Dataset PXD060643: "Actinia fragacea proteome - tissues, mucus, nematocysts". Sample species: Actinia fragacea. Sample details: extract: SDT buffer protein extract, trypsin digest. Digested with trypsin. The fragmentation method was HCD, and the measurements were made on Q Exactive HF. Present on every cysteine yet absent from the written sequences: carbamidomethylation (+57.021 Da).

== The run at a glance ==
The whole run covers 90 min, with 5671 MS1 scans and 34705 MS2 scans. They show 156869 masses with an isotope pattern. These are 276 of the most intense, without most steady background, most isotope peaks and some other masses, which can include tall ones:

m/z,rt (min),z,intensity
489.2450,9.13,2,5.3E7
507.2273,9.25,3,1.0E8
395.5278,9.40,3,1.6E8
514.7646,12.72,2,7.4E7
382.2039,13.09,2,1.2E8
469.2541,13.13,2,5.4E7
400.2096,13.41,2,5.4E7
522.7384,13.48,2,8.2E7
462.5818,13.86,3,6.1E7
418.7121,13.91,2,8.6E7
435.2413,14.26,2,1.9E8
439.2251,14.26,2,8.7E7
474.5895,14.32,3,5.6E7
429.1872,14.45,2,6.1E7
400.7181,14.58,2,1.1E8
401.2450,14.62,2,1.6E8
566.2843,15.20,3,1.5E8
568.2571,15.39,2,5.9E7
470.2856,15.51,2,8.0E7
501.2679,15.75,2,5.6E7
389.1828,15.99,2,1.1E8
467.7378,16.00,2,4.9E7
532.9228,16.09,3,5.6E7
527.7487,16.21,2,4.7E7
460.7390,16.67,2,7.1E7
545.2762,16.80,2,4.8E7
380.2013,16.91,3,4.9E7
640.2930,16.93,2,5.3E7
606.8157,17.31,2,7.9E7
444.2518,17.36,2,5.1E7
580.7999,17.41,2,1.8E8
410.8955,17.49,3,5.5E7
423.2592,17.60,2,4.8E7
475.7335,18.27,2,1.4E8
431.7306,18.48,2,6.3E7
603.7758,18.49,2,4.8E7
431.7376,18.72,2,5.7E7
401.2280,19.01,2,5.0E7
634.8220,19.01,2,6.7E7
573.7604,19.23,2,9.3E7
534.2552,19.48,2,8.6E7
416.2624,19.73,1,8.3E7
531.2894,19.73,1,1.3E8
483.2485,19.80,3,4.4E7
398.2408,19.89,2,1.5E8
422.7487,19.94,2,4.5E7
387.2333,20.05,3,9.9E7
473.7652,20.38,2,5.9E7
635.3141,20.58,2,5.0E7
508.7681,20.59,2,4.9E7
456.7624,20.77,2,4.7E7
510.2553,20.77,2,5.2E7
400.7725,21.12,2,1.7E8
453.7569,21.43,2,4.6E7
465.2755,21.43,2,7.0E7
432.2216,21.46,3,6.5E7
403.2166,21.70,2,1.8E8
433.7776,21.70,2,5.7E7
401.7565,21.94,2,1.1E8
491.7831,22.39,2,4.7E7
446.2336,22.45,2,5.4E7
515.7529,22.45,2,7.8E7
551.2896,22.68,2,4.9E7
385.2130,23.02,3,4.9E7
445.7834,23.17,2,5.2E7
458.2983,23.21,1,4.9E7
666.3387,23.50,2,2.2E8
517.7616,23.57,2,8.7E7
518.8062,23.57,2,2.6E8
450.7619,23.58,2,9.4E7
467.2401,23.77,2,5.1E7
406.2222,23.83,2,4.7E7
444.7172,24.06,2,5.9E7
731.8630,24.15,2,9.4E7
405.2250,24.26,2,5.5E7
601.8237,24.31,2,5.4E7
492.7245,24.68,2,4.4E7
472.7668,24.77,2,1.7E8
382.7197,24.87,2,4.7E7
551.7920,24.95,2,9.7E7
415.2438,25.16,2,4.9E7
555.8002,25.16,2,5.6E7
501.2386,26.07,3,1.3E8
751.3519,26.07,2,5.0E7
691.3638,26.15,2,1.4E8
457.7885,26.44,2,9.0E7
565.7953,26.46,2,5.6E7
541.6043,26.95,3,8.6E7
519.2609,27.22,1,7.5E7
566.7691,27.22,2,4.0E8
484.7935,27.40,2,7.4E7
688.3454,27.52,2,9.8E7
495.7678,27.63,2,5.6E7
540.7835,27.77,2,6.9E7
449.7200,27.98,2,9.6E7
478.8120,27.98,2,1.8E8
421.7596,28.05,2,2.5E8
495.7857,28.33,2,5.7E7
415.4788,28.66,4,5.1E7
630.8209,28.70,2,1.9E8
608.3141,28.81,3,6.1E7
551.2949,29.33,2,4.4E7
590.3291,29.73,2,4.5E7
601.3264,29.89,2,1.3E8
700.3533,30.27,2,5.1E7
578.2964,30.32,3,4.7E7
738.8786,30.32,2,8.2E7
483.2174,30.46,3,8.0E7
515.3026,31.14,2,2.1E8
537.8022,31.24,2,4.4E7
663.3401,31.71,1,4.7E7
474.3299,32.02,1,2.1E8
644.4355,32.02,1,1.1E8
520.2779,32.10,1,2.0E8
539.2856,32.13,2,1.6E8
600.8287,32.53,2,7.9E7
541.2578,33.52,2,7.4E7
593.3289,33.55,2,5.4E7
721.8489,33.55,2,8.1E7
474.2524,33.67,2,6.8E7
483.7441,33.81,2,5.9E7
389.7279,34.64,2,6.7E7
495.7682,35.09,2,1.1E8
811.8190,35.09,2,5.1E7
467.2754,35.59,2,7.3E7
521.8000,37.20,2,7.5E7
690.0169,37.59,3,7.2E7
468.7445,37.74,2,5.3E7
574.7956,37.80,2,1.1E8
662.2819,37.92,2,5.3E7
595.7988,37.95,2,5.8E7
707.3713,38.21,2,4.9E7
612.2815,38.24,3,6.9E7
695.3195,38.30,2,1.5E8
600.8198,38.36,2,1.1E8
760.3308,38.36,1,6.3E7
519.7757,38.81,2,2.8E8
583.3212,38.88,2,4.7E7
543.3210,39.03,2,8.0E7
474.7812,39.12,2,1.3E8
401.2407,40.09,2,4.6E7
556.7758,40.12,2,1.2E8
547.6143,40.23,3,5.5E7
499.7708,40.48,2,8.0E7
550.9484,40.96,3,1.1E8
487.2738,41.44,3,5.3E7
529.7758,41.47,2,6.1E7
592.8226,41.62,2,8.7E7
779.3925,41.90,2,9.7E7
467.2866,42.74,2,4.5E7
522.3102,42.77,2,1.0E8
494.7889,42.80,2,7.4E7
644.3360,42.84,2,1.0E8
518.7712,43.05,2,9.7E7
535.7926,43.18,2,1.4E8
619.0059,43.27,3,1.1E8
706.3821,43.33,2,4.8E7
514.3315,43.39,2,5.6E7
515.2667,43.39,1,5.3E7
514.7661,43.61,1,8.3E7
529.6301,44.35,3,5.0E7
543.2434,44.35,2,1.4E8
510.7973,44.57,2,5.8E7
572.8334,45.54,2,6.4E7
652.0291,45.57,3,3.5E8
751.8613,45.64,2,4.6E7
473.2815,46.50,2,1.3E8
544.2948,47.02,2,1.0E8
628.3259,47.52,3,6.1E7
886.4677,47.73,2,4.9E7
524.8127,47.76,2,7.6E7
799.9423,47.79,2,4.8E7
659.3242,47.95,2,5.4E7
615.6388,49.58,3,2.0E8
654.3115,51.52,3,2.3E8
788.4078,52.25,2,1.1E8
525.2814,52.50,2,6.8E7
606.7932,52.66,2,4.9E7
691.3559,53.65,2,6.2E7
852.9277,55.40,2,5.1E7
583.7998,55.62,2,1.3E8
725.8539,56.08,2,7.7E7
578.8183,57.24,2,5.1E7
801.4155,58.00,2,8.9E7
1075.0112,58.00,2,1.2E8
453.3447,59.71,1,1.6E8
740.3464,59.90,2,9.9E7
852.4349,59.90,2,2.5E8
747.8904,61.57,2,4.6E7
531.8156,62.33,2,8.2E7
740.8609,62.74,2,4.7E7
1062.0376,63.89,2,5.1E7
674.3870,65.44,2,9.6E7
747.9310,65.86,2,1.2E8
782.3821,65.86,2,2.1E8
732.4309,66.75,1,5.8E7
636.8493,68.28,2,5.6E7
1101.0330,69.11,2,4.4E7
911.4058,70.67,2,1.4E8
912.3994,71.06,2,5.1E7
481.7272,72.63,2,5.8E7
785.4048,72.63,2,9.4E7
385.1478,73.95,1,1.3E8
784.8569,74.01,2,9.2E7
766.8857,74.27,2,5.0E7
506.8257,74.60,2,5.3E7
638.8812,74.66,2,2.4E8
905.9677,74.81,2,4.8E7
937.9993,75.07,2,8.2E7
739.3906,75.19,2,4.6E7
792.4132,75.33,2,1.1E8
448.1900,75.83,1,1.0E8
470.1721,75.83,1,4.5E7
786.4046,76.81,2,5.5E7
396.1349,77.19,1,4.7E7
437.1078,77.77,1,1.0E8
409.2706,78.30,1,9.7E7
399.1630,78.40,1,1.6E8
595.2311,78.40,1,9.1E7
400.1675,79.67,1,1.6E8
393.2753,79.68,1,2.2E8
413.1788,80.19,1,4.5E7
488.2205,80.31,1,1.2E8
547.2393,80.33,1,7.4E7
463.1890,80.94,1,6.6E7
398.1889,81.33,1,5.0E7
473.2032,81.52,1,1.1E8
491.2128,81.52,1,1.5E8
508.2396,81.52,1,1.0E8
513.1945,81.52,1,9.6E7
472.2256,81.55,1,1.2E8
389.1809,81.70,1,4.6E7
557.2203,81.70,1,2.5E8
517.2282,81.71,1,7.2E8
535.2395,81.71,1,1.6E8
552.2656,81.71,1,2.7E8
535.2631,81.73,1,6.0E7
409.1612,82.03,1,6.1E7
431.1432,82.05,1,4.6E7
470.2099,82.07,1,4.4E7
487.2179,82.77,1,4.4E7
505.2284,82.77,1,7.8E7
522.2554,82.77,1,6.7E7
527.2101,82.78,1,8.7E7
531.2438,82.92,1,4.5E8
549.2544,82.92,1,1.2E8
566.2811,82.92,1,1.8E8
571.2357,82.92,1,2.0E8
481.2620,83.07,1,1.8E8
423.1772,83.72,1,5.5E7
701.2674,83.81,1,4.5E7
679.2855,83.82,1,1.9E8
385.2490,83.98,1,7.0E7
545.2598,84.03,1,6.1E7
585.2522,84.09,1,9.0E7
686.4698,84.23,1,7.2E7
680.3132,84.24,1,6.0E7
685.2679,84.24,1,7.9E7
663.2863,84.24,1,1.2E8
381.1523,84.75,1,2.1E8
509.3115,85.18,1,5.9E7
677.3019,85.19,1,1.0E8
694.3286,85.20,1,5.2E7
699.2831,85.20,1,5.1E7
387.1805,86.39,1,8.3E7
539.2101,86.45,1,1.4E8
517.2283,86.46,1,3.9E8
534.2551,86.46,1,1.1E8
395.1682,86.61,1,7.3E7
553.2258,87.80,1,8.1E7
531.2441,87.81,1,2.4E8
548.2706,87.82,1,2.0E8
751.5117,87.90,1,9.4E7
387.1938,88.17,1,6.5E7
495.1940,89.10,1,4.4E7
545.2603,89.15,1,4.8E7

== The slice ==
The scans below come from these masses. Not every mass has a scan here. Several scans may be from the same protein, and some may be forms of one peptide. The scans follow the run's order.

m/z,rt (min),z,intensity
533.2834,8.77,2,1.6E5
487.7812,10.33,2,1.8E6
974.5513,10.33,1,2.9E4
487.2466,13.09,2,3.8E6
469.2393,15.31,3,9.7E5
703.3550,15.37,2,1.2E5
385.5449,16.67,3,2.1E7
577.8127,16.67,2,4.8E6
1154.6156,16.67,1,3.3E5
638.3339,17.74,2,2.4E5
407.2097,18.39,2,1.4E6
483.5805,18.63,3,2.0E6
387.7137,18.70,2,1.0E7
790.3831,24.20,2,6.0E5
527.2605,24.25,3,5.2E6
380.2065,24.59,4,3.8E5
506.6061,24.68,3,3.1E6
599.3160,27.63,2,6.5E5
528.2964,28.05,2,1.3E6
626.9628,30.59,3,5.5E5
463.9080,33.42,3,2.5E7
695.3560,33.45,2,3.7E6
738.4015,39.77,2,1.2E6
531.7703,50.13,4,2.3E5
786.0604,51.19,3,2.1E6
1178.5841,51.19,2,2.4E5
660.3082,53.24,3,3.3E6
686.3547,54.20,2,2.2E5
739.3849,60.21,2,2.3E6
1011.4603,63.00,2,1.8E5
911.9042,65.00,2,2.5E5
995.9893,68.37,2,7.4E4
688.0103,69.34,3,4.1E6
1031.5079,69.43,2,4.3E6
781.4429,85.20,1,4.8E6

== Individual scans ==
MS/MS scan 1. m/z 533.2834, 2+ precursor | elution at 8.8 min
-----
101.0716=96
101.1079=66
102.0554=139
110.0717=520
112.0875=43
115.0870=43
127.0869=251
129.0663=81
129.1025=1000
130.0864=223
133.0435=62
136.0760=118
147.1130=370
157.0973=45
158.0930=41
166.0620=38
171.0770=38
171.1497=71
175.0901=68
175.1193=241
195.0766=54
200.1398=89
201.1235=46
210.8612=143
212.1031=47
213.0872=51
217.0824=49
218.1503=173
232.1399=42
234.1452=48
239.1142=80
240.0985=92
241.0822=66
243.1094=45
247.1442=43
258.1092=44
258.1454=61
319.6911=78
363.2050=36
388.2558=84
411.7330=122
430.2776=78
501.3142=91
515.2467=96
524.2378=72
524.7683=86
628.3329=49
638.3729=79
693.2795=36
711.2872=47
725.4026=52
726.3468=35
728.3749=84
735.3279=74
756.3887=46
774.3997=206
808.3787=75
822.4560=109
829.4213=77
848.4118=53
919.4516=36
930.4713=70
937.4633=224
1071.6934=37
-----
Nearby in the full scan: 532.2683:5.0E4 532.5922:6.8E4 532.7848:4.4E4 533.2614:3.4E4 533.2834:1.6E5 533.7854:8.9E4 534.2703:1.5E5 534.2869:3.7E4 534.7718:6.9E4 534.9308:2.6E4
ID: KYEQEGIAK (firm)
Ions assigned: 101.0716: imm Q, 101.1079: a1, 102.0554: imm E, 129.1025: y1-H2O, 130.0864: y1-NH3, 136.0760: imm Y, 147.1130: y1, 200.1398: y2-H2O, 201.1235: y2-NH3, 218.1503: y2, 388.2558: y4, 524.7683: precursor-NH3²⁺, 628.3329: y6-NH3, 735.3279: b6, 756.3887: y7-H2O, 774.3997: y7, 848.4118: b7, 919.4516: b8, 937.4633: y8

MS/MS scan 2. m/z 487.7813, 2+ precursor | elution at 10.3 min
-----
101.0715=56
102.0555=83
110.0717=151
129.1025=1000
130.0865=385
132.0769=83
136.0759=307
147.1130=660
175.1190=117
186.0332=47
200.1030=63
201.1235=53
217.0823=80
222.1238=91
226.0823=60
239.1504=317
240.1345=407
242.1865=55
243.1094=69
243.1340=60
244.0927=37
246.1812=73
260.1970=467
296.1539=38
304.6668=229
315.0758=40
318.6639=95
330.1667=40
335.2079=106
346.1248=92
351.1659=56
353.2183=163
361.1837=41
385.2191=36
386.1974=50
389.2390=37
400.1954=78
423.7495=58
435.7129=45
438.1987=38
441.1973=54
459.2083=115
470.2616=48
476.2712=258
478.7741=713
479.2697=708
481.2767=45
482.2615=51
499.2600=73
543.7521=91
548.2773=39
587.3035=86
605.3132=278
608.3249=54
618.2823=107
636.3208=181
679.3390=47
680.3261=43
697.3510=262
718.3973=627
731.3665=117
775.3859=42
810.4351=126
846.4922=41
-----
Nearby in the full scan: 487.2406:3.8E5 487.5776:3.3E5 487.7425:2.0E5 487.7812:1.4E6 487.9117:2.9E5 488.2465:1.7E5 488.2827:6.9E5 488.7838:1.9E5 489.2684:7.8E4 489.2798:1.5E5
ID: QKLESEIK (firm)
Ions assigned: 101.0715: a1, 102.0555: imm E, 129.1025: y1-H2O, 130.0865: y1-NH3, 147.1130: y1, 217.0823: int. ES, 239.1504: b2-H2O, 240.1345: b2-NH3, 242.1865: y2-H2O, 243.1340: int. LE, 260.1970: y2, 330.1667: int. LES, 346.1248: int. ESE, 353.2183: b3-NH3, 389.2390: y3, 423.7495: y7²⁺, 459.2083: int. LESE, 476.2712: y4, 478.7741: precursor-H2O²⁺, 479.2697: precursor-NH3²⁺, 481.2767: b4-H2O, 482.2615: b4-NH3, 587.3035: y5-H2O, 605.3132: y5, 697.3510: b6-H2O, 718.3973: y6, 810.4351: b7-H2O, 846.4922: y7

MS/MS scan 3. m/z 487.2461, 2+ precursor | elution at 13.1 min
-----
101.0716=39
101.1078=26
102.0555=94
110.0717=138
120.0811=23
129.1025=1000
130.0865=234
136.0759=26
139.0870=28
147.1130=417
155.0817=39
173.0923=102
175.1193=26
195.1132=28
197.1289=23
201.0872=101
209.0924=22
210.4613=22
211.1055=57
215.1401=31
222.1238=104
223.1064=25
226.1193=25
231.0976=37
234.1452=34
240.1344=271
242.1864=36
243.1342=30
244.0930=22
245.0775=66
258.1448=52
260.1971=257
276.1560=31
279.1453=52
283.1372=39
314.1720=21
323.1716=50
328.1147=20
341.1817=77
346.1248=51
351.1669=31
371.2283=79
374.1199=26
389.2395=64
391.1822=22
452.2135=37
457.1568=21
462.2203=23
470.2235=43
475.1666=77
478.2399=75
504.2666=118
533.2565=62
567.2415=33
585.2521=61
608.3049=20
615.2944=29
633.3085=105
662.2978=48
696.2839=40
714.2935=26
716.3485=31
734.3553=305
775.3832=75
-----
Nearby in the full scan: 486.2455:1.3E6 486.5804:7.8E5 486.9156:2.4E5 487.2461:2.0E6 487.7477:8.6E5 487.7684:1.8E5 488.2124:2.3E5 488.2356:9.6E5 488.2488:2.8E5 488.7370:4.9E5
ID: [-17.0265]-QKTEDELK (firm)
Ions assigned: 101.0716: imm Q, 101.1078: imm K, 102.0555: imm E, 129.1025: y1-H2O, 130.0865: y1-NH3, 147.1130: y1, 215.1401: int. EL-CO, 222.1238: b2-H2O, 223.1064: b2-NH3, 231.0976: int. TE, 240.1344: b2, 242.1864: y2-H2O, 243.1342: int. EL, 245.0775: int. ED, 260.1971: y2, 323.1716: b3-H2O, 328.1147: int. TED-H2O, 341.1817: b3, 346.1248: int. TED, 371.2283: y3-H2O, 374.1199: int. EDE, 389.2395: y3, 452.2135: b4-H2O, 470.2235: b4, 475.1666: int. TEDE, 478.2399: precursor-H2O²⁺, 504.2666: y4, 567.2415: b5-H2O, 585.2521: b5, 615.2944: y5-H2O, 633.3085: y5, 696.2839: b6-H2O, 714.2935: b6, 716.3485: y6-H2O, 734.3553: y6

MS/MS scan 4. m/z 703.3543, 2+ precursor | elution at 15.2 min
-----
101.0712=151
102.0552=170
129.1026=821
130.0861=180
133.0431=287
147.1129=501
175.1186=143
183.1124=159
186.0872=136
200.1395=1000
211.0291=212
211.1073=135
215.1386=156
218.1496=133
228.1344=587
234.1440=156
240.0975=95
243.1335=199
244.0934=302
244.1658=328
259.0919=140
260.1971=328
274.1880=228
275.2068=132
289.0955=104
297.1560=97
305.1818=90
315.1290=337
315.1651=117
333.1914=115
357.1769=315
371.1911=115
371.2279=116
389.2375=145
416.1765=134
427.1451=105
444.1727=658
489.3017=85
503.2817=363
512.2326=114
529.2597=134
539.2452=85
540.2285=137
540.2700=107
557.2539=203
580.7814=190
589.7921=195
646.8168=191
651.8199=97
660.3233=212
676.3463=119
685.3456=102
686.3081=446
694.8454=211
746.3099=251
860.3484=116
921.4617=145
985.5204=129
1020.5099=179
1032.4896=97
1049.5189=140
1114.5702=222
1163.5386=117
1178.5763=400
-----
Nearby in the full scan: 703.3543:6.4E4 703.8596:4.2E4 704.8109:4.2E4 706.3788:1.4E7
ID: NLEQQM[+15.9949]EELKK (firm)
Ions assigned: 101.0712: imm Q, 102.0552: imm E, 129.1026: y1-H2O, 130.0861: y1-NH3, 147.1129: y1, 200.1395: a2, 211.1073: b2-NH3, 228.1344: b2, 275.2068: y2, 357.1769: b3, 371.1911: int. LEQ, 371.2279: int. ELK, 580.7814: y9-H2O²⁺, 589.7921: y9²⁺, 694.8454: precursor-NH3²⁺, 921.4617: y7, 1032.4896: y8-NH3, 1049.5189: y8, 1114.5702: y9-CH4SO, 1178.5763: y9

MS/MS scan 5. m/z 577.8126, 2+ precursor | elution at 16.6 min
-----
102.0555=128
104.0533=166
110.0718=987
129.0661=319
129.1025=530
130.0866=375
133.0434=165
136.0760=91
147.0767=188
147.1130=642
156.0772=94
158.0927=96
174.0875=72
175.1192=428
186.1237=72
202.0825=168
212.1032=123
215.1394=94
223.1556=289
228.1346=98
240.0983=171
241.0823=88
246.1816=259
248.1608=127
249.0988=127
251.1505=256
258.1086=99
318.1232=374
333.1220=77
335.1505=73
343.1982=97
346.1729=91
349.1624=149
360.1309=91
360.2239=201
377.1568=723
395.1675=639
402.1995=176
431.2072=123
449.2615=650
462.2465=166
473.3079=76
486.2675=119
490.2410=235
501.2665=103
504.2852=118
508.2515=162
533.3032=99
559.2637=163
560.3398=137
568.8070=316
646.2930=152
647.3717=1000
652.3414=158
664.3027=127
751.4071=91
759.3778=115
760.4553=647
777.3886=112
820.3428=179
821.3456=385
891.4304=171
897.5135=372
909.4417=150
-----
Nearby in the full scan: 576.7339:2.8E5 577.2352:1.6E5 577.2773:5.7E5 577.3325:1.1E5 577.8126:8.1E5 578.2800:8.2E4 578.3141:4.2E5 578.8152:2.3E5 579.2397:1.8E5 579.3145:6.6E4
ID: EQHISSLNVK (firm)
Ions assigned: 102.0555: a1, 110.0718: imm H, 129.1025: y1-H2O, 130.0866: y1-NH3, 147.1130: y1, 223.1556: int. HI-CO, 228.1346: int. LN, 240.0983: b2-H2O, 241.0823: b2-NH3, 246.1816: y2, 251.1505: int. HI, 258.1086: b2, 343.1982: y3-NH3, 360.2239: y3, 377.1568: b3-H2O, 395.1675: b3, 402.1995: int. SSLN, 449.2615: y8²⁺, 473.3079: y4, 490.2410: b4-H2O, 504.2852: y9-H2O²⁺, 508.2515: b4, 560.3398: y5, 568.8070: precursor-H2O²⁺, 647.3717: y6, 664.3027: b6-H2O, 760.4553: y7, 777.3886: b7-H2O, 891.4304: b8-H2O, 897.5135: y8, 909.4417: b8

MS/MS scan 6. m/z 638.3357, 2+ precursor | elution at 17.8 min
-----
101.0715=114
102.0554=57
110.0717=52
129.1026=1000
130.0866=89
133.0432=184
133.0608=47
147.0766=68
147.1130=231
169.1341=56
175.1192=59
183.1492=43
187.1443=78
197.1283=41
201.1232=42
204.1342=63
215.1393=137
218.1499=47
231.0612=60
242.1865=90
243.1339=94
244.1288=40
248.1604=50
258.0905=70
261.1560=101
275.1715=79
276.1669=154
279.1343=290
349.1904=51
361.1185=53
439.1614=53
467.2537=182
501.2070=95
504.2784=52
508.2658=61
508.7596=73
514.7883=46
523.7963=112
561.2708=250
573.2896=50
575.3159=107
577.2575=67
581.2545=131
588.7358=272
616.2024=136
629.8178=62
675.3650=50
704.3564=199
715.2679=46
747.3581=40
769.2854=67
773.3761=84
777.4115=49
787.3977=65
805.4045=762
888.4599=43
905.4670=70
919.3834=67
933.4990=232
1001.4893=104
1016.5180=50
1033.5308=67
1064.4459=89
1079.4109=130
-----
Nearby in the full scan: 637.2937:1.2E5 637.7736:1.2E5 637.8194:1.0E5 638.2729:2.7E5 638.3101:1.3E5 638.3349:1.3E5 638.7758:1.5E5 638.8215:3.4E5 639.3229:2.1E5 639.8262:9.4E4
ID: LEQQMEELKK (fair)
Ions assigned: 101.0715: imm Q, 102.0554: imm E, 129.1026: y1-H2O, 130.0866: y1-NH3, 147.1130: y1, 215.1393: a2, 243.1339: b2, 508.2658: y8-H2O²⁺, 508.7596: y8-NH3²⁺, 573.2896: y9-NH3²⁺, 629.8178: precursor-NH3²⁺, 777.4115: y6, 888.4599: y7-NH3, 905.4670: y7, 1016.5180: y8-NH3, 1033.5308: y8

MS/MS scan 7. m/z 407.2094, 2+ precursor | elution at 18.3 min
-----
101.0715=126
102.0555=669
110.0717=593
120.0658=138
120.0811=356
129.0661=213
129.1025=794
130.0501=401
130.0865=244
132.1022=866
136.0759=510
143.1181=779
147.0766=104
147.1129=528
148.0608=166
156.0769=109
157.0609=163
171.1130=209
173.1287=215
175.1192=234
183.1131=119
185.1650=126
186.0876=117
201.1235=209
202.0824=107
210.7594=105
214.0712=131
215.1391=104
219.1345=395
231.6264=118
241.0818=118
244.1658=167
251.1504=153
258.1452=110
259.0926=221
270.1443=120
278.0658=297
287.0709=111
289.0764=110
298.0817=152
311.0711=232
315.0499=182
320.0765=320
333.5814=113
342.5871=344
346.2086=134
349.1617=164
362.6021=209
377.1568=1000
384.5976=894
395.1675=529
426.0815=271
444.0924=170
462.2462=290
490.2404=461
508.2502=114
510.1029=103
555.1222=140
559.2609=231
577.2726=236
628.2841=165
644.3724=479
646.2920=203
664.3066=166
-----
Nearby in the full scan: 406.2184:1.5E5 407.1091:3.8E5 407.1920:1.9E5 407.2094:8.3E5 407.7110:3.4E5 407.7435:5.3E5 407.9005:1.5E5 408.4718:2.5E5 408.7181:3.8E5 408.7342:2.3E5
Against scan 5, the neutral mass is about 341.21 Da lighter. Recurring here: scan 5's b3 and b4. Shifted by that mass: scan 5's y4 to 132.1022 (y1 here), y5 to 219.1345 (y2 here).
ID: EQHISSL (good)
Ions assigned: 101.0715: imm Q, 102.0555: a1, 110.0717: imm H, 132.1022: y1, 201.1235: y2-H2O, 219.1345: y2, 241.0818: b2-NH3, 377.1568: b3-H2O, 395.1675: b3, 490.2404: b4-H2O, 508.2502: b4, 577.2726: b5-H2O, 664.3066: b6-H2O

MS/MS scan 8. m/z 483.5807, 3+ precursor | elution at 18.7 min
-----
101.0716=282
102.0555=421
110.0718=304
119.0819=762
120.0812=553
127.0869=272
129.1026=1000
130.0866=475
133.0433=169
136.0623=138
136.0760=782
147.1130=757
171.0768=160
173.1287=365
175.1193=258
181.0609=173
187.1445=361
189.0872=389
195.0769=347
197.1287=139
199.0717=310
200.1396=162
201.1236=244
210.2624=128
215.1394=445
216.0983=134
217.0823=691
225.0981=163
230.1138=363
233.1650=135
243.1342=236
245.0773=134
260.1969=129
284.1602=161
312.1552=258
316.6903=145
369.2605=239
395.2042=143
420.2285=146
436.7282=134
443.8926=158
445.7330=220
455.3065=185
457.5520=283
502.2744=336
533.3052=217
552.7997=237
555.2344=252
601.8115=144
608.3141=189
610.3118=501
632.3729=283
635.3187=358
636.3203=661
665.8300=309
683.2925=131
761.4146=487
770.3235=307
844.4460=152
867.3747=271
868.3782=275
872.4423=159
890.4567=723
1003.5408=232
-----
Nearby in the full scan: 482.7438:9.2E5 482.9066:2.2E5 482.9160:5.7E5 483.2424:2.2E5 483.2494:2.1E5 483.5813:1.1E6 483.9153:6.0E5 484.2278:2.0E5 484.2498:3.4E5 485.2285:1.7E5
ID: TQDTLEEVRTEK (firm)
Ions assigned: 101.0716: imm Q, 102.0555: imm E, 129.1026: y1-H2O, 130.0866: y1-NH3, 147.1130: y1, 230.1138: b2, 316.6903: y5²⁺, 436.7282: y7-H2O²⁺, 445.7330: y7²⁺, 502.2744: y8²⁺, 533.3052: y4, 552.7997: y9²⁺, 610.3118: y10²⁺, 632.3729: y5, 665.8300: y11-NH3²⁺, 761.4146: y6, 872.4423: y7-H2O, 890.4567: y7, 1003.5408: y8

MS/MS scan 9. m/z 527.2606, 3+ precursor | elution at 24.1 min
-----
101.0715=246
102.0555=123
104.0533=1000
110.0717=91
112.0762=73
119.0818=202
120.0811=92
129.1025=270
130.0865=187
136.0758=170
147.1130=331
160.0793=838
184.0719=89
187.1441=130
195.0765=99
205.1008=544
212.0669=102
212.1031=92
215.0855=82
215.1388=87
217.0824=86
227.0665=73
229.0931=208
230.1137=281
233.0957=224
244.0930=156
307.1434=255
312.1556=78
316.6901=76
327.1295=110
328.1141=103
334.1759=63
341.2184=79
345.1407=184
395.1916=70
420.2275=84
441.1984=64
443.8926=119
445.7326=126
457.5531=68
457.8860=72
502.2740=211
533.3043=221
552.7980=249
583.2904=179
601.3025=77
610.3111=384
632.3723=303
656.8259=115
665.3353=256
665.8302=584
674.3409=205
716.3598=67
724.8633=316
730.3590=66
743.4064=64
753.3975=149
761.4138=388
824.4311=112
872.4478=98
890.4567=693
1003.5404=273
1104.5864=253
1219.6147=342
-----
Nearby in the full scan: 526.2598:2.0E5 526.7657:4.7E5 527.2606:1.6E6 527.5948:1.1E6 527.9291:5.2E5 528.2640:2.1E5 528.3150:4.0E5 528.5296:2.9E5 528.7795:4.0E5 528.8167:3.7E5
Against scan 8, this peptide measures about 131.04 Da heavier. Recurring here: scan 8's y5²⁺, y6, y7, y7²⁺, y8, y8²⁺, y9²⁺ and y10²⁺.
ID: MTQDTLEEVRTEK (firm)
Ions assigned: 101.0715: imm Q, 102.0555: imm E, 104.0533: imm M, 129.1025: y1-H2O, 130.0865: y1-NH3, 147.1130: y1, 187.1441: int. TL-CO, 205.1008: a2, 212.1031: int. TQ-H2O, 215.0855: b2-H2O, 215.1388: int. TL, 217.0824: int. DT, 230.1137: int. TQ, 233.0957: b2, 244.0930: int. QD, 316.6901: y5²⁺, 327.1295: int. TQD-H2O, 345.1407: int. TQD, 445.7326: y7²⁺, 502.2740: y8²⁺, 533.3043: y4, 552.7980: y9²⁺, 601.3025: y10-H2O²⁺, 610.3111: y10²⁺, 632.3723: y5, 665.3353: y11-H2O²⁺, 665.8302: y11-NH3²⁺, 674.3409: y11²⁺, 724.8633: y12²⁺, 743.4064: y6-H2O, 761.4138: y6, 872.4478: y7-H2O, 890.4567: y7, 1003.5404: y8, 1104.5864: y9, 1219.6147: y10

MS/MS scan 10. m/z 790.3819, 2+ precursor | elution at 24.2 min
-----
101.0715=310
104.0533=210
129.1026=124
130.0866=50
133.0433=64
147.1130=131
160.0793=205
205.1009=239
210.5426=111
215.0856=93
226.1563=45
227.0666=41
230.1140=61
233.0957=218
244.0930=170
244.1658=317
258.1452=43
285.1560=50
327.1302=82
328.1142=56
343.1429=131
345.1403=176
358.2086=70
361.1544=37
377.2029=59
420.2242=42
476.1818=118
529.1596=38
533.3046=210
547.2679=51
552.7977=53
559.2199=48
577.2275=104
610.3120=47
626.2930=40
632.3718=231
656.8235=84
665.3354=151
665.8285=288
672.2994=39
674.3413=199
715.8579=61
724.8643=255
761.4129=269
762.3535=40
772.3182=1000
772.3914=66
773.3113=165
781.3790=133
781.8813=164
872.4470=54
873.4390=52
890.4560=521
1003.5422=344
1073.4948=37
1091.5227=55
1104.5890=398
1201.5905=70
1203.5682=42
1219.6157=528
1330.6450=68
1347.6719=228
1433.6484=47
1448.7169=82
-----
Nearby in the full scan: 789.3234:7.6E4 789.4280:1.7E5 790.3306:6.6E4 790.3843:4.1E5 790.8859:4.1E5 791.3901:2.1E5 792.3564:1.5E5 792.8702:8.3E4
The same neutral mass as scan 9, in a different charge state and at about the same time. Recurring here: that scan's y7, y8, y9, y9²⁺, y10, y10²⁺, y11²⁺ and y12²⁺.
ID: MTQDTLEEVRTEK (good)
Ions assigned: 101.0715: imm Q, 104.0533: imm M, 129.1026: y1-H2O, 130.0866: y1-NH3, 147.1130: y1, 205.1009: a2, 215.0856: b2-H2O, 230.1140: int. TQ, 233.0957: b2, 244.0930: int. QD, 258.1452: y2-H2O, 327.1302: int. TQD-H2O, 343.1429: b3-H2O, 345.1403: int. TQD, 361.1544: b3, 377.2029: y3, 476.1818: b4, 533.3046: y4, 552.7977: y9²⁺, 559.2199: b5-H2O, 577.2275: b5, 610.3120: y10²⁺, 632.3718: y5, 665.3354: y11-H2O²⁺, 665.8285: y11-NH3²⁺, 672.2994: b6-H2O, 674.3413: y11²⁺, 715.8579: y12-H2O²⁺, 724.8643: y12²⁺, 761.4129: y6, 781.3790: precursor-H2O²⁺, 781.8813: precursor-H2O²⁺ M+1, 872.4470: y7-H2O, 873.4390: y7-NH3, 890.4560: y7, 1003.5422: y8, 1104.5890: y9, 1203.5682: b10, 1219.6157: y10, 1330.6450: y11-NH3, 1347.6719: y11, 1433.6484: b12, 1448.7169: y12

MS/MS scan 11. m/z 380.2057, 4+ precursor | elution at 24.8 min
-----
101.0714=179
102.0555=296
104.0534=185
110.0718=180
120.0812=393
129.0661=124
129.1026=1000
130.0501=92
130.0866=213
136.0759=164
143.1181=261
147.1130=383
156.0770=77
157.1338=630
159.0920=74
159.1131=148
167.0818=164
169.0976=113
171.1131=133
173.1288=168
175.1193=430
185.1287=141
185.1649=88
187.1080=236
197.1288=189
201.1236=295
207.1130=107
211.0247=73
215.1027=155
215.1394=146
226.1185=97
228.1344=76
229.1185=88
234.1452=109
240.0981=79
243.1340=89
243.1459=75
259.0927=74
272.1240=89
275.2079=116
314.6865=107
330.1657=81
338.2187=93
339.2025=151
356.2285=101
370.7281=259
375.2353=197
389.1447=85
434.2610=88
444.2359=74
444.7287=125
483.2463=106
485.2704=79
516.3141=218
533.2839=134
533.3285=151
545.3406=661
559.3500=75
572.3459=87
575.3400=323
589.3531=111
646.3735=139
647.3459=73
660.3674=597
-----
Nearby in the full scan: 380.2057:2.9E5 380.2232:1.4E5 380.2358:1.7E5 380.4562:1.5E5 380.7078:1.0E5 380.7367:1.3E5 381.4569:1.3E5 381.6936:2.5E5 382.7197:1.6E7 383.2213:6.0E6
ID: KNLEQQMEELKK (firm)
Ions assigned: 101.0714: imm Q, 102.0555: imm E, 104.0534: imm M, 129.1026: y1-H2O, 130.0866: y1-NH3, 147.1130: y1, 226.1185: b2-NH3, 243.1459: b2, 275.2079: y2, 314.6865: y5-H2O²⁺, 338.2187: b3-H2O, 339.2025: b3-NH3, 356.2285: b3, 444.2359: y7-H2O²⁺, 444.7287: y7-NH3²⁺, 485.2704: b4, 646.3735: y5

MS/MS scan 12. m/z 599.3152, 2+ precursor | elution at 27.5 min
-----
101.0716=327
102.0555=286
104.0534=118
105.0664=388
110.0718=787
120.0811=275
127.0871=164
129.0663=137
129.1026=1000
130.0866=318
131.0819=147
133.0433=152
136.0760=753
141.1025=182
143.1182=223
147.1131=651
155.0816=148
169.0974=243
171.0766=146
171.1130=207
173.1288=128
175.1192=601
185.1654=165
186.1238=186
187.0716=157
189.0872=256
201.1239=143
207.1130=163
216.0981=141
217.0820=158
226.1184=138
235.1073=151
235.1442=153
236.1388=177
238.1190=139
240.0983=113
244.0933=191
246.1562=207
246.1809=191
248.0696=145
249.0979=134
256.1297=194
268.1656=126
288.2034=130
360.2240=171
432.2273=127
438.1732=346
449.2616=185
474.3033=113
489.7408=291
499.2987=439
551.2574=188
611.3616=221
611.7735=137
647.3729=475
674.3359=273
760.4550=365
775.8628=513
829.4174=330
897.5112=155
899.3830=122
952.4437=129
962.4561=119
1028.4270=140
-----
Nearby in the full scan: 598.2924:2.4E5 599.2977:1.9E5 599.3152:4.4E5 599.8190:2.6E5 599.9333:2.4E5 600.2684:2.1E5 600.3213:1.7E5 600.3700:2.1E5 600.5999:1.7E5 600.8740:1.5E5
Compared with scan 5, this peptide measures about 43.01 Da heavier. The peaks in common include that scan's y1, y2, y3, y6, y7, y8 and y8²⁺. Shifted by that mass: scan 5's b3 to 438.1732, b4 to 551.2574, b8 to 952.4437.
ID: [+43.0058]-EQHISSLNVK (good)
Ions assigned: 101.0716: imm Q, 102.0555: imm E, 110.0718: imm H, 129.1026: y1-H2O, 130.0866: y1-NH3, 147.1131: y1, 246.1809: y2, 360.2240: y3, 438.1732: b3, 449.2616: y8²⁺, 551.2574: b4, 647.3729: y6, 760.4550: y7, 897.5112: y8, 952.4437: b8

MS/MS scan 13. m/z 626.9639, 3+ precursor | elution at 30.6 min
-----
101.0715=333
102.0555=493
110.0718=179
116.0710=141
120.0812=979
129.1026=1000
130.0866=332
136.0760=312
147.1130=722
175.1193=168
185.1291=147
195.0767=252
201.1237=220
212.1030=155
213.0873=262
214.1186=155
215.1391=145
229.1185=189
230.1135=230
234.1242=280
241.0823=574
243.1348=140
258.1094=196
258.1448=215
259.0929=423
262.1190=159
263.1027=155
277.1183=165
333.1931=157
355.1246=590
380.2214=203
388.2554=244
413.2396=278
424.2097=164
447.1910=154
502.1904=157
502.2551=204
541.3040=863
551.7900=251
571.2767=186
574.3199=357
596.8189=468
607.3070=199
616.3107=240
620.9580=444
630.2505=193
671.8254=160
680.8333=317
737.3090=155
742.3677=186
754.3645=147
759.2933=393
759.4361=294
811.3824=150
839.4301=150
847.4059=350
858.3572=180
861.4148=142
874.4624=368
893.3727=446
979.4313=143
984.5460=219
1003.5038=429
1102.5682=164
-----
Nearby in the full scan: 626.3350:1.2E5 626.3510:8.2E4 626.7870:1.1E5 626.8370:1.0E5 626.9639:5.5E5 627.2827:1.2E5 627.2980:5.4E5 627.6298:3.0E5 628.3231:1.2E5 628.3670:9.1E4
ID: QENFEEVEDGKADIQK (firm)
Ions assigned: 101.0715: a1, 102.0555: imm E, 120.0812: imm F, 129.1026: y1-H2O, 130.0866: y1-NH3, 147.1130: y1, 201.1237: int. EV-CO, 229.1185: int. EV, 230.1135: a2, 234.1242: int. NF-CO, 241.0823: b2-NH3, 258.1094: b2, 258.1448: y2-NH3, 259.0929: int. EE, 262.1190: int. NF, 277.1183: int. FE, 355.1246: b3-NH3, 380.2214: y7²⁺, 388.2554: y3, 502.1904: b4-NH3, 502.2551: y9²⁺, 551.7900: y10²⁺, 574.3199: y5, 607.3070: y11-H2O²⁺, 616.3107: y11²⁺, 620.9580: precursor-H2O³⁺, 630.2505: b5-H2O, 671.8254: y12-H2O²⁺, 680.8333: y12²⁺, 737.3090: b13-H2O²⁺, 754.3645: y13²⁺, 759.2933: b6-H2O, 759.4361: y7, 811.3824: y14²⁺, 858.3572: b7-H2O, 874.4624: y8, 1003.5038: y9, 1102.5682: y10

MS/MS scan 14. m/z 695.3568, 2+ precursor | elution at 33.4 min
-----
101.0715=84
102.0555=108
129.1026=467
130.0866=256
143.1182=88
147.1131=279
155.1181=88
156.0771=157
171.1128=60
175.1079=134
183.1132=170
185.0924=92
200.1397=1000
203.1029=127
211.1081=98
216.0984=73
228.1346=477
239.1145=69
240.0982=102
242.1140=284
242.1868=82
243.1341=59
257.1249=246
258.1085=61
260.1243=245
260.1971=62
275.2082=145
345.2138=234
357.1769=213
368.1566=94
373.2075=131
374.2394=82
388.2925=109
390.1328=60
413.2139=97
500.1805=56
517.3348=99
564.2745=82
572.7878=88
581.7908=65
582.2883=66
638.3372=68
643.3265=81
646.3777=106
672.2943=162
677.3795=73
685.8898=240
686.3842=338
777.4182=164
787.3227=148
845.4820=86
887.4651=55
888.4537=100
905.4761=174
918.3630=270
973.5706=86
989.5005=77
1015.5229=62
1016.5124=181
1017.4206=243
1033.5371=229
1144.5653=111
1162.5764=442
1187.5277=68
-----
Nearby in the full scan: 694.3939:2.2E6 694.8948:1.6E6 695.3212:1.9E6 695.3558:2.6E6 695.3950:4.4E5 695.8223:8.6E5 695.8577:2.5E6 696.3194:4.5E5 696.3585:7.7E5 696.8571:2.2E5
Against scan 4, the neutral mass is about 15.99 Da lighter. Shared peaks include scan 4's b2, b3, y1 and y2. Moved by the same mass, divided by the ion's charge: scan 4's y7 to 905.4761, y8 to 1033.5371, y9 to 1162.5764, y9²⁺ to 581.7908.
ID: NLEQQMEELKK (firm)
Ions assigned: 101.0715: imm Q, 102.0555: imm E, 129.1026: y1-H2O, 130.0866: y1-NH3, 147.1131: y1, 200.1397: a2, 211.1081: b2-NH3, 228.1346: b2, 240.0982: int. EQ-H2O, 242.1868: int. LK, 243.1341: int. LE, 257.1249: int. QQ, 258.1085: int. EQ, 275.2082: y2, 357.1769: b3, 388.2925: y3, 390.1328: int. MEE, 517.3348: y4, 572.7878: y9-H2O²⁺, 581.7908: y9²⁺, 582.2883: y9²⁺ M+1, 638.3372: y10²⁺, 646.3777: y5, 777.4182: y6, 887.4651: y7-H2O, 888.4537: y7-NH3, 905.4761: y7, 1015.5229: y8-H2O, 1016.5124: y8-NH3, 1033.5371: y8, 1144.5653: y9-H2O, 1162.5764: y9

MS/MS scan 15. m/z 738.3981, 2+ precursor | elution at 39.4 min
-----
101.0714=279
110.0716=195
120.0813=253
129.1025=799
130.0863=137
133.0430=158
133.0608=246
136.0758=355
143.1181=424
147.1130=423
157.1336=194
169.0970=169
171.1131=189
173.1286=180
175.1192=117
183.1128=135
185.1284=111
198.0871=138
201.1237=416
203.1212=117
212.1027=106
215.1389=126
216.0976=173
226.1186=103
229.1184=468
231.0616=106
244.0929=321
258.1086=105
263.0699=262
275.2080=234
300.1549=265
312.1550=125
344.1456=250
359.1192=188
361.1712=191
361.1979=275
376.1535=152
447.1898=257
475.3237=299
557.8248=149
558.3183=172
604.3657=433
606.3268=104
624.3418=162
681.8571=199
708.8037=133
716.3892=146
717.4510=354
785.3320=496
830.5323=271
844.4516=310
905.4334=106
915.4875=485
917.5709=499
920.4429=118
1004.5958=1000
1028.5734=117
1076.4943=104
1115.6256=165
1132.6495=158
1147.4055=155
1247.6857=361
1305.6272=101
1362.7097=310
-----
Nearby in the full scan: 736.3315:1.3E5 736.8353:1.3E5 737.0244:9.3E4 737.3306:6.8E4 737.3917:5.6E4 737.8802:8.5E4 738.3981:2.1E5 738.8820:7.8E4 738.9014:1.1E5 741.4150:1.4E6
ID: IDDQSSLIESLKK (good)
Ions assigned: 101.0714: imm Q, 129.1025: y1-H2O, 130.0863: y1-NH3, 147.1130: y1, 198.0871: int. QS-H2O, 201.1237: a2, 216.0976: int. QS, 229.1184: b2, 231.0616: int. DD, 244.0929: int. DQ, 275.2080: y2, 344.1456: b3, 359.1192: int. DDQ, 475.3237: y4, 557.8248: y10-H2O²⁺, 558.3183: y10-NH3²⁺, 604.3657: y5, 624.3418: y11²⁺, 681.8571: y12²⁺, 717.4510: y6, 830.5323: y7, 917.5709: y8, 1004.5958: y9, 1115.6256: y10-NH3, 1132.6495: y10, 1247.6857: y11, 1362.7097: y12

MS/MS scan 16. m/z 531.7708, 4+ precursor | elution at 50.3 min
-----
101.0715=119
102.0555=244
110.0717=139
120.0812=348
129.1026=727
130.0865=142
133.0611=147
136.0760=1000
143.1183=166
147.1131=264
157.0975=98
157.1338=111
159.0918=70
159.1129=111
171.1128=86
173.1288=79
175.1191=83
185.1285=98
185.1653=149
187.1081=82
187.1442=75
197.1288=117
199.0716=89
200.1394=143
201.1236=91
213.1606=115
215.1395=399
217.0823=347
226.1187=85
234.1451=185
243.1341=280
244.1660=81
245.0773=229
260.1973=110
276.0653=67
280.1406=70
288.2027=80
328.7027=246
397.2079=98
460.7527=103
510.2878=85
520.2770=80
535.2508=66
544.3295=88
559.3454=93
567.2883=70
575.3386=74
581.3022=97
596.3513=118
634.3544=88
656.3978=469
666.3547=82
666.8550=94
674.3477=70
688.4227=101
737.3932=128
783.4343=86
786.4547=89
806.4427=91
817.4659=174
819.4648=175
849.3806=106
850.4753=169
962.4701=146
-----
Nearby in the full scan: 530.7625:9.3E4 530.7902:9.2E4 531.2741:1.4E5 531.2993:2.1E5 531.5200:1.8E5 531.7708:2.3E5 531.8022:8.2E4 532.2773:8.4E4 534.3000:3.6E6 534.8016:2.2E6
ID: NKYEQEGIAKLEELEDSK at M+1 (good)
Ions assigned: 101.0715: imm Q, 102.0555: imm E, 129.1026: y1-H2O, 130.0865: y1-NH3, 136.0760: imm Y, 147.1131: y1, 226.1187: b2-NH3, 234.1451: y2, 535.2508: b4, 581.3022: b10²⁺, 666.3547: y12²⁺, 666.8550: y12²⁺ M+1, 849.3806: b7, 962.4701: b8

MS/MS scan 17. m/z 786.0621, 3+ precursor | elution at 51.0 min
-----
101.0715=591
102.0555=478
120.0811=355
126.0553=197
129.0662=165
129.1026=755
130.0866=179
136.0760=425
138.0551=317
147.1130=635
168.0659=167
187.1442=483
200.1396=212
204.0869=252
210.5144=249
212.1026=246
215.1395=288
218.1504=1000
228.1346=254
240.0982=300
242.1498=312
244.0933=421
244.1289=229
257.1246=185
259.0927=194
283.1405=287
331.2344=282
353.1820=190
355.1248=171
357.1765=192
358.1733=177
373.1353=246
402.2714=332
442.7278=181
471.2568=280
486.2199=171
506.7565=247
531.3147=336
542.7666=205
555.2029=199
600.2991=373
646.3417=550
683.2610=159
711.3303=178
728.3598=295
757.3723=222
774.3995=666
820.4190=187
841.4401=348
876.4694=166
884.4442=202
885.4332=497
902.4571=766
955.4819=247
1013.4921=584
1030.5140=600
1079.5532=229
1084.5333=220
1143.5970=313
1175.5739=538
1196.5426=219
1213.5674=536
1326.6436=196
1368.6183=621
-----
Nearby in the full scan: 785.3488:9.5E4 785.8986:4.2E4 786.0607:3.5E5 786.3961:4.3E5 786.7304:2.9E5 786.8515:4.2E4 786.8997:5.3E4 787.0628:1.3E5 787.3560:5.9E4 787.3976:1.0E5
ID: DKNIEQLNEELQQQDEAIAK (firm)
Ions assigned: 101.0715: imm Q, 102.0555: imm E, 129.1026: y1-H2O, 130.0866: y1-NH3, 147.1130: y1, 200.1396: y2-H2O, 218.1504: y2, 228.1346: int. NI, 242.1498: int. QL, 244.0933: int. NE, 244.1289: b2, 257.1246: int. QQ, 259.0927: int. EE, 331.2344: y3, 355.1248: int. NEE-H2O, 357.1765: int. NIE, 358.1733: b3, 373.1353: int. NEE, 402.2714: y4, 442.7278: y8-H2O²⁺, 471.2568: b4, 486.2199: int. LNEE, 506.7565: y9-H2O²⁺, 531.3147: y5, 542.7666: b9²⁺, 600.2991: b5, 646.3417: y6, 711.3303: b6-NH3, 728.3598: b6, 757.3723: y7-NH3, 774.3995: y7, 841.4401: b7, 884.4442: y8-H2O, 885.4332: y8-NH3, 902.4571: y8, 955.4819: b8, 1013.4921: y9-NH3, 1030.5140: y9, 1084.5333: b9, 1143.5970: y10, 1196.5426: b10-NH3, 1213.5674: b10, 1326.6436: b11

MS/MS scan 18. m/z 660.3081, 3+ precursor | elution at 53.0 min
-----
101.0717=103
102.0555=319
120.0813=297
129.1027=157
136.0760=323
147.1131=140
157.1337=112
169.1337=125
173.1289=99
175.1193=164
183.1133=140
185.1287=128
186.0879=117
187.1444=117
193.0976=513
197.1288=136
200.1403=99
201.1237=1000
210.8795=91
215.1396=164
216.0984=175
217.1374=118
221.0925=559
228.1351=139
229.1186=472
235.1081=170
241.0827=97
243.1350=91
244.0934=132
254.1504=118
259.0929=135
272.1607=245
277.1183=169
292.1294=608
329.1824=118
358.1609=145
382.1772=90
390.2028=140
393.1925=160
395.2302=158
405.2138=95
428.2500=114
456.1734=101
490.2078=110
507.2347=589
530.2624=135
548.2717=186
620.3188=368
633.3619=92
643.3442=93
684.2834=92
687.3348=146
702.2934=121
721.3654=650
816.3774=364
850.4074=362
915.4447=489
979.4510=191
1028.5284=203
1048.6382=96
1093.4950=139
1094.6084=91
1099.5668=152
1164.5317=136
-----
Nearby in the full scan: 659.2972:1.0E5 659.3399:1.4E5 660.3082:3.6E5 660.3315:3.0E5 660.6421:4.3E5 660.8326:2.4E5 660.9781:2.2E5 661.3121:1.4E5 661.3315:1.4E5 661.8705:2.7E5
ID: DLEEQSLANEETINSMR (firm)
Ions assigned: 101.0717: imm Q, 102.0555: imm E, 175.1193: y1, 201.1237: a2, 229.1186: b2, 254.1504: int. SLA-H2O, 272.1607: int. SLA, 329.1824: int. QSL, 358.1609: b3, 393.1925: y3, 490.2078: y4-NH3, 507.2347: y4, 620.3188: y5, 684.2834: b6-H2O, 702.2934: b6, 721.3654: y6, 850.4074: y7, 979.4510: y8, 1093.4950: y9, 1164.5317: y10

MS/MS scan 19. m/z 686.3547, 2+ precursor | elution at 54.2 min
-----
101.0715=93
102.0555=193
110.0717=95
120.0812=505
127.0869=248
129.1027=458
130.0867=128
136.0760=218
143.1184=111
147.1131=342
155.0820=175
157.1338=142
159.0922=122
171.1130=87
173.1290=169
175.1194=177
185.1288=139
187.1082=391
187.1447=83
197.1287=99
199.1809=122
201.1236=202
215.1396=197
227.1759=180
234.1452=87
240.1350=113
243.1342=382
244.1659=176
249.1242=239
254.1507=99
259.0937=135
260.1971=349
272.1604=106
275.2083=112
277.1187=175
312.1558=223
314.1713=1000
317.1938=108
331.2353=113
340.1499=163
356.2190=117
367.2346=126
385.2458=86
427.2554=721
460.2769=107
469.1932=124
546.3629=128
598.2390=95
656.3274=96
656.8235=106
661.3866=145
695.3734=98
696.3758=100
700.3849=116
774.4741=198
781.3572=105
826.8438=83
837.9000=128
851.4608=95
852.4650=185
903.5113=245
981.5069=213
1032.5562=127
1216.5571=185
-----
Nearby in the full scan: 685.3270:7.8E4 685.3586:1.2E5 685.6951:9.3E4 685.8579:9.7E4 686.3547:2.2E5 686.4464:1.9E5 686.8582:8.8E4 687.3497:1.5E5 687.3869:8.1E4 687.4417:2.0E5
ID: [-17.0265]-QDIEELDSALKK (firm)
Ions assigned: 101.0715: imm Q, 102.0555: imm E, 129.1027: y1-H2O, 130.0867: y1-NH3, 147.1131: y1, 275.2083: y2, 312.1558: a3, 340.1499: b3, 469.1932: b4, 546.3629: y5, 598.2390: b5, 661.3866: y6, 774.4741: y7, 903.5113: y8, 1032.5562: y9

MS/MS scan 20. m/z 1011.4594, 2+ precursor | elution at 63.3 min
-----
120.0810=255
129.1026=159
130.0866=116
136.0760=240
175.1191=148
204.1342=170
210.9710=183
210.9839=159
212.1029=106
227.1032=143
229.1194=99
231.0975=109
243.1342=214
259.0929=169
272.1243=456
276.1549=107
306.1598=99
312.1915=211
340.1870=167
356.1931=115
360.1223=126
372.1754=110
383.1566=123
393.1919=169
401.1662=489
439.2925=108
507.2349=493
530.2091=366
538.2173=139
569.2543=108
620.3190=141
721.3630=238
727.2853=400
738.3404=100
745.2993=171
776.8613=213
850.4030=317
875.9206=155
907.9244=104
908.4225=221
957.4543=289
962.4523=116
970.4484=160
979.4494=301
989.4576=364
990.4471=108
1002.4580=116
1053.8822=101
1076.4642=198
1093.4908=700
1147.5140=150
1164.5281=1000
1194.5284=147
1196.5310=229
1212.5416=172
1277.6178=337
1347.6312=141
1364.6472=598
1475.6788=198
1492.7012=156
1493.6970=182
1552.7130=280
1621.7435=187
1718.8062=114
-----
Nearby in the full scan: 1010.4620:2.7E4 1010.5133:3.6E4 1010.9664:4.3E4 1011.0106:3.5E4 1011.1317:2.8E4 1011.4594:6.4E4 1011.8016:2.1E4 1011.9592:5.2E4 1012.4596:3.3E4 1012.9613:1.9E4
Against scan 18, the neutral mass is about 43.00 Da heavier. Shared peaks include that scan's y3, y4, y5, y6, y7, y8, y9 and y10. Moved by the same mass: scan 18's b2 to 272.1243, b3 to 401.1662, b6 to 745.2993.
ID: [+43.0058]-DLEEQSLANEETINSMR (good)
Ions assigned: 175.1191: y1, 231.0975: int. ET, 243.1342: int. LE, 259.0929: int. EE, 272.1243: b2, 306.1598: y2, 372.1754: int. LEE, 383.1566: b3-H2O, 393.1919: y3, 401.1662: b3, 507.2349: y4, 530.2091: b4, 620.3190: y5, 721.3630: y6, 727.2853: b6-H2O, 738.3404: y13-NH3²⁺, 745.2993: b6, 850.4030: y7, 979.4494: y8, 1002.4580: precursor-H2O²⁺, 1076.4642: y9-NH3, 1093.4908: y9, 1147.5140: y10-NH3, 1164.5281: y10, 1277.6178: y11, 1347.6312: y12-NH3, 1364.6472: y12, 1475.6788: y13-NH3, 1492.7012: y13, 1493.6970: y13 M+1, 1621.7435: y14

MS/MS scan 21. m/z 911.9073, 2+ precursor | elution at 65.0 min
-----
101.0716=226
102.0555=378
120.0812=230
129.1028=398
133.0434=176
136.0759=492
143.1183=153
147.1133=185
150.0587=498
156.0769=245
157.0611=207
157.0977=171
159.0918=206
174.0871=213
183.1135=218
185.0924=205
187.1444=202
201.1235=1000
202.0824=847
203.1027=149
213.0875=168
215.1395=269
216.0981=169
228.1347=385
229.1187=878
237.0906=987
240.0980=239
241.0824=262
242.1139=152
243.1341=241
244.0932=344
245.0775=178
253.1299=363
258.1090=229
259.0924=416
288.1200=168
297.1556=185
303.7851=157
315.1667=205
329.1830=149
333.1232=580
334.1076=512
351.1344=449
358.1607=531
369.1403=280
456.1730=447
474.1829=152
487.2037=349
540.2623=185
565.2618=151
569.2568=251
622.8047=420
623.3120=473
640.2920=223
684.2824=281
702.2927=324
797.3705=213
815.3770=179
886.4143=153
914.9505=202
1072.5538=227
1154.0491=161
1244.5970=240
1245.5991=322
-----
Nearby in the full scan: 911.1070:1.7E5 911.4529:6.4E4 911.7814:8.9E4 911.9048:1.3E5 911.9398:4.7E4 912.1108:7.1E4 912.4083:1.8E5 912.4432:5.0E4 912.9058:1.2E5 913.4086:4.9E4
Compared with scan 18, the neutral mass is about 156.10 Da lighter. Shared peaks include that scan's b2, b3 and b6. Shifted by that mass: that scan's y3 to 237.0906 (y2 here), y4 to 351.1344 (y3 here), y6 to 565.2618 (y5 here).
ID: DLEEQSLANEETINSM (firm)
Ions assigned: 101.0716: imm Q, 102.0555: imm E, 150.0587: y1, 201.1235: a2, 229.1187: b2, 237.0906: y2, 297.1556: int. INS-H2O, 315.1667: int. INS, 329.1830: int. QSL, 333.1232: y3-H2O, 334.1076: y3-NH3, 351.1344: y3, 358.1607: b3, 474.1829: int. EEQS, 487.2037: b4, 565.2618: y5, 684.2824: b6-H2O, 702.2927: b6, 797.3705: b7-H2O, 815.3770: b7, 886.4143: b8

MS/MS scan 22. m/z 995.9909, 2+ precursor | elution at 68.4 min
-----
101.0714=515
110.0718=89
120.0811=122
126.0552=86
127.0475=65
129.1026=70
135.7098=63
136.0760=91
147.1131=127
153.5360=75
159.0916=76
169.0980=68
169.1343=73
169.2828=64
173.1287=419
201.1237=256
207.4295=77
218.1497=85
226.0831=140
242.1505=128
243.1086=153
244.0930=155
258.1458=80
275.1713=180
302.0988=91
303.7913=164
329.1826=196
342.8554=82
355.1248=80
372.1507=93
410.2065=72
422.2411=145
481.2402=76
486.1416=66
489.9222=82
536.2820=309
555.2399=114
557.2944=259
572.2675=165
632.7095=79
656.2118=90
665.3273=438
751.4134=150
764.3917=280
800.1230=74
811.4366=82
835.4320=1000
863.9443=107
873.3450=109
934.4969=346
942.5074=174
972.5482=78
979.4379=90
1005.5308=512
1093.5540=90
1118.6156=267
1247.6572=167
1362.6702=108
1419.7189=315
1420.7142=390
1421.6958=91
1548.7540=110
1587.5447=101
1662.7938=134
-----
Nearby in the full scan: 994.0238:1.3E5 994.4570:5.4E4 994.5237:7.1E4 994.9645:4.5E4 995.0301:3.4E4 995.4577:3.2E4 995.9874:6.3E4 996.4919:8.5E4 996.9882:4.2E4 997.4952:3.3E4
ID: SLQNEGDELAVAVENFQK (firm)
Ions assigned: 101.0714: imm Q, 120.0811: imm F, 129.1026: y1-H2O, 147.1131: y1, 173.1287: a2, 201.1237: b2, 226.0831: int. NE-H2O, 242.1505: int. LQ, 243.1086: int. QN, 244.0930: int. NE, 258.1458: y2-NH3, 275.1713: y2, 302.0988: int. EGD, 329.1826: b3, 372.1507: int. QNE, 422.2411: y3, 536.2820: y4, 555.2399: b5-NH3, 572.2675: b5, 665.3273: y5, 764.3917: y6, 835.4320: y7, 873.3450: b8, 934.4969: y8, 1005.5308: y9, 1118.6156: y10, 1247.6572: y11, 1362.6702: y12, 1419.7189: y13, 1420.7142: y13 M+1, 1548.7540: y14, 1662.7938: y15

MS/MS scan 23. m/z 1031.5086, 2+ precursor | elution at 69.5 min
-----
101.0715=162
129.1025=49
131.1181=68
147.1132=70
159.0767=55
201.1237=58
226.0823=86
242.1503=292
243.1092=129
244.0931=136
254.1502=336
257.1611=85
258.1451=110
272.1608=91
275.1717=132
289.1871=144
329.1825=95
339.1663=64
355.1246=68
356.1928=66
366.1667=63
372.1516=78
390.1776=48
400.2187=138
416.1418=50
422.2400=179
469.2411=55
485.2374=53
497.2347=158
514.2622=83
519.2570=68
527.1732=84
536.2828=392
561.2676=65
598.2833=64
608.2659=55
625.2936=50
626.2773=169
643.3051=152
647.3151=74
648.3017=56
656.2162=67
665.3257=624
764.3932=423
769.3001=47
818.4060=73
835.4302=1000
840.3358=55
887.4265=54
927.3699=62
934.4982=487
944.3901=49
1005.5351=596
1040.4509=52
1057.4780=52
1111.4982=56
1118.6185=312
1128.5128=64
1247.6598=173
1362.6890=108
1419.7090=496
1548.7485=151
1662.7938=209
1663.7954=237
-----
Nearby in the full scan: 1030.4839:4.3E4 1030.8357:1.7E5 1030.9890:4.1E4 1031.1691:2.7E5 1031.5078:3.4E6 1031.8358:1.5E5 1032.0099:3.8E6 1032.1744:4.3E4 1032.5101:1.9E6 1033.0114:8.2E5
Compared with scan 22, this peptide measures about 71.04 Da heavier. Shared peaks include scan 22's y8, y9, y10, y11, y12, y13, y14 and y15. Shifted by that mass: scan 22's b2 to 272.1608 (b3 here), b3 to 400.2187 (b4 here), b5 to 643.3051 (b6 here), b8 to 944.3901 (b9 here).
ID: ASLQNEGDELAVAVENFQK (firm)
Ions assigned: 101.0715: imm Q, 129.1025: y1-H2O, 147.1132: y1, 159.0767: b2, 201.1237: int. SL, 226.0823: int. NE-H2O, 242.1503: int. LQ, 243.1092: int. QN, 244.0931: int. NE, 254.1502: b3-H2O, 257.1611: y2-H2O, 258.1451: y2-NH3, 272.1608: b3, 275.1717: y2, 329.1825: int. SLQ, 356.1928: int. LQN, 372.1516: int. QNE, 390.1776: int. NFQ, 400.2187: b4, 416.1418: int. NEGD, 422.2400: y3, 485.2374: int. LQNE, 497.2347: b5-NH3, 514.2622: b5, 519.2570: y4-NH3, 536.2828: y4, 625.2936: b6-H2O, 626.2773: b6-NH3, 643.3051: b6, 647.3151: y5-H2O, 648.3017: y5-NH3, 665.3257: y5, 764.3932: y6, 818.4060: y7-NH3, 835.4302: y7, 927.3699: b9-NH3, 934.4982: y8, 944.3901: b9, 1005.5351: y9, 1040.4509: b10-NH3, 1057.4780: b10, 1111.4982: b11-NH3, 1118.6185: y10, 1128.5128: b11, 1247.6598: y11, 1362.6890: y12, 1419.7090: y13, 1548.7485: y14, 1662.7938: y15, 1663.7954: y15 M+1

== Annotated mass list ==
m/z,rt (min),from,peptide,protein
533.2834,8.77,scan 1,KYEQEGIAK,"Myosin heavy chain, striated muscle-like isoform X1 (A0A6P8IE54)"
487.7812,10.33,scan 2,QKLESEIK,"Myosin heavy chain, striated muscle-like isoform X1 (A0A6P8IE54)"
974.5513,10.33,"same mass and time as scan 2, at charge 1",QKLESEIK,"Myosin heavy chain, striated muscle-like isoform X1 (A0A6P8IE54)"
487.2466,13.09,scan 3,[-17.0265]-QKTEDELK,"Myosin heavy chain, striated muscle-like isoform X1 (A0A6P8IE54)"
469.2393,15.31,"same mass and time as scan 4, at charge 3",NLEQQM[+15.9949]EELKK,"Myosin heavy chain, striated muscle-like isoform X1 (A0A6P8IE54)"
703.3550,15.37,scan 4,NLEQQM[+15.9949]EELKK,"Myosin heavy chain, striated muscle-like isoform X1 (A0A6P8IE54)"
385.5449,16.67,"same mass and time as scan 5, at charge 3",EQHISSLNVK,"Myosin heavy chain, striated muscle-like isoform X1 (A0A6P8IE54)"
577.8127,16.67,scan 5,EQHISSLNVK,"Myosin heavy chain, striated muscle-like isoform X1 (A0A6P8IE54)"
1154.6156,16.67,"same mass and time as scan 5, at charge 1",EQHISSLNVK,"Myosin heavy chain, striated muscle-like isoform X1 (A0A6P8IE54)"
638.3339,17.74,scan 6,LEQQMEELKK (uncertain),"Myosin heavy chain, striated muscle-like isoform X1 (A0A6P8IE54), if the peptide is right"
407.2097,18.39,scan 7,EQHISSL,"Myosin heavy chain, striated muscle-like isoform X1 (A0A6P8IE54)"
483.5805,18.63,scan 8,TQDTLEEVRTEK,"Myosin heavy chain, striated muscle-like isoform X1 (A0A6P8IE54)"
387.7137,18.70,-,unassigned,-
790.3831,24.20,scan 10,MTQDTLEEVRTEK,"Myosin heavy chain, striated muscle-like isoform X1 (A0A6P8IE54)"
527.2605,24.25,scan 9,MTQDTLEEVRTEK,"Myosin heavy chain, striated muscle-like isoform X1 (A0A6P8IE54)"
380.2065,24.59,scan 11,KNLEQQMEELKK,"Myosin heavy chain, striated muscle-like isoform X1 (A0A6P8IE54)"
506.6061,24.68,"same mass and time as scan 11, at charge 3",KNLEQQMEELKK,"Myosin heavy chain, striated muscle-like isoform X1 (A0A6P8IE54)"
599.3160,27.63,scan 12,[+43.0058]-EQHISSLNVK,"Myosin heavy chain, striated muscle-like isoform X1 (A0A6P8IE54)"
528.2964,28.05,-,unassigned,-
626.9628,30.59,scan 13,QENFEEVEDGKADIQK,"Myosin heavy chain, striated muscle-like isoform X1 (A0A6P8IE54)"
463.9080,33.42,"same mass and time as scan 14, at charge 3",NLEQQMEELKK,"Myosin heavy chain, striated muscle-like isoform X1 (A0A6P8IE54)"
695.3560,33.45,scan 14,NLEQQMEELKK,"Myosin heavy chain, striated muscle-like isoform X1 (A0A6P8IE54)"
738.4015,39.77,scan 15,IDDQSSLIESLKK,"Myosin heavy chain, striated muscle-like isoform X1 (A0A6P8IE54)"
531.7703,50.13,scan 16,NKYEQEGIAKLEELEDSK at M+1,"Myosin heavy chain, striated muscle-like isoform X1 (A0A6P8IE54)"
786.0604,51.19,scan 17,DKNIEQLNEELQQQDEAIAK,"Myosin heavy chain, striated muscle-like isoform X1 (A0A6P8IE54)"
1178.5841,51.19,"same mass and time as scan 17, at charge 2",DKNIEQLNEELQQQDEAIAK,"Myosin heavy chain, striated muscle-like isoform X1 (A0A6P8IE54)"
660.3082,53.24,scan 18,DLEEQSLANEETINSMR,"Myosin heavy chain, striated muscle-like isoform X1 (A0A6P8IE54)"
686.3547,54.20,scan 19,[-17.0265]-QDIEELDSALKK,"Myosin heavy chain, striated muscle-like isoform X1 (A0A6P8IE54)"
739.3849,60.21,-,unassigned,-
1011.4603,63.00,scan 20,[+43.0058]-DLEEQSLANEETINSMR,"Myosin heavy chain, striated muscle-like isoform X1 (A0A6P8IE54)"
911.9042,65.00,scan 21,DLEEQSLANEETINSM,"Myosin heavy chain, striated muscle-like isoform X1 (A0A6P8IE54)"
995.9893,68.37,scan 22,SLQNEGDELAVAVENFQK,"Myosin heavy chain, striated muscle-like isoform X1 (A0A6P8IE54)"
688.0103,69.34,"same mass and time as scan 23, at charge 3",ASLQNEGDELAVAVENFQK,"Myosin heavy chain, striated muscle-like isoform X1 (A0A6P8IE54)"
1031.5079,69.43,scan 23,ASLQNEGDELAVAVENFQK,"Myosin heavy chain, striated muscle-like isoform X1 (A0A6P8IE54)"
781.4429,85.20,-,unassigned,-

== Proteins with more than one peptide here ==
- Scans 1, 2, 3, 4, 5, 7, 8, 9, 10, 11, 12, 13, 14, 15, 16, 17, 18, 19, 20, 21, 22 and 23: 18 peptides of Myosin heavy chain, striated muscle-like isoform X1 (LOC116299520, A0A6P8IE54, Actinia tenebrosa). These scans cover residues 931-938, 942-953, 962-981, 1051-1071, 1074-1096, 1167-1183, 1212-1230, 1296-1307, 1334-1349 and 1363-1380 of its 1948 residues. Scan 6 may belong here too.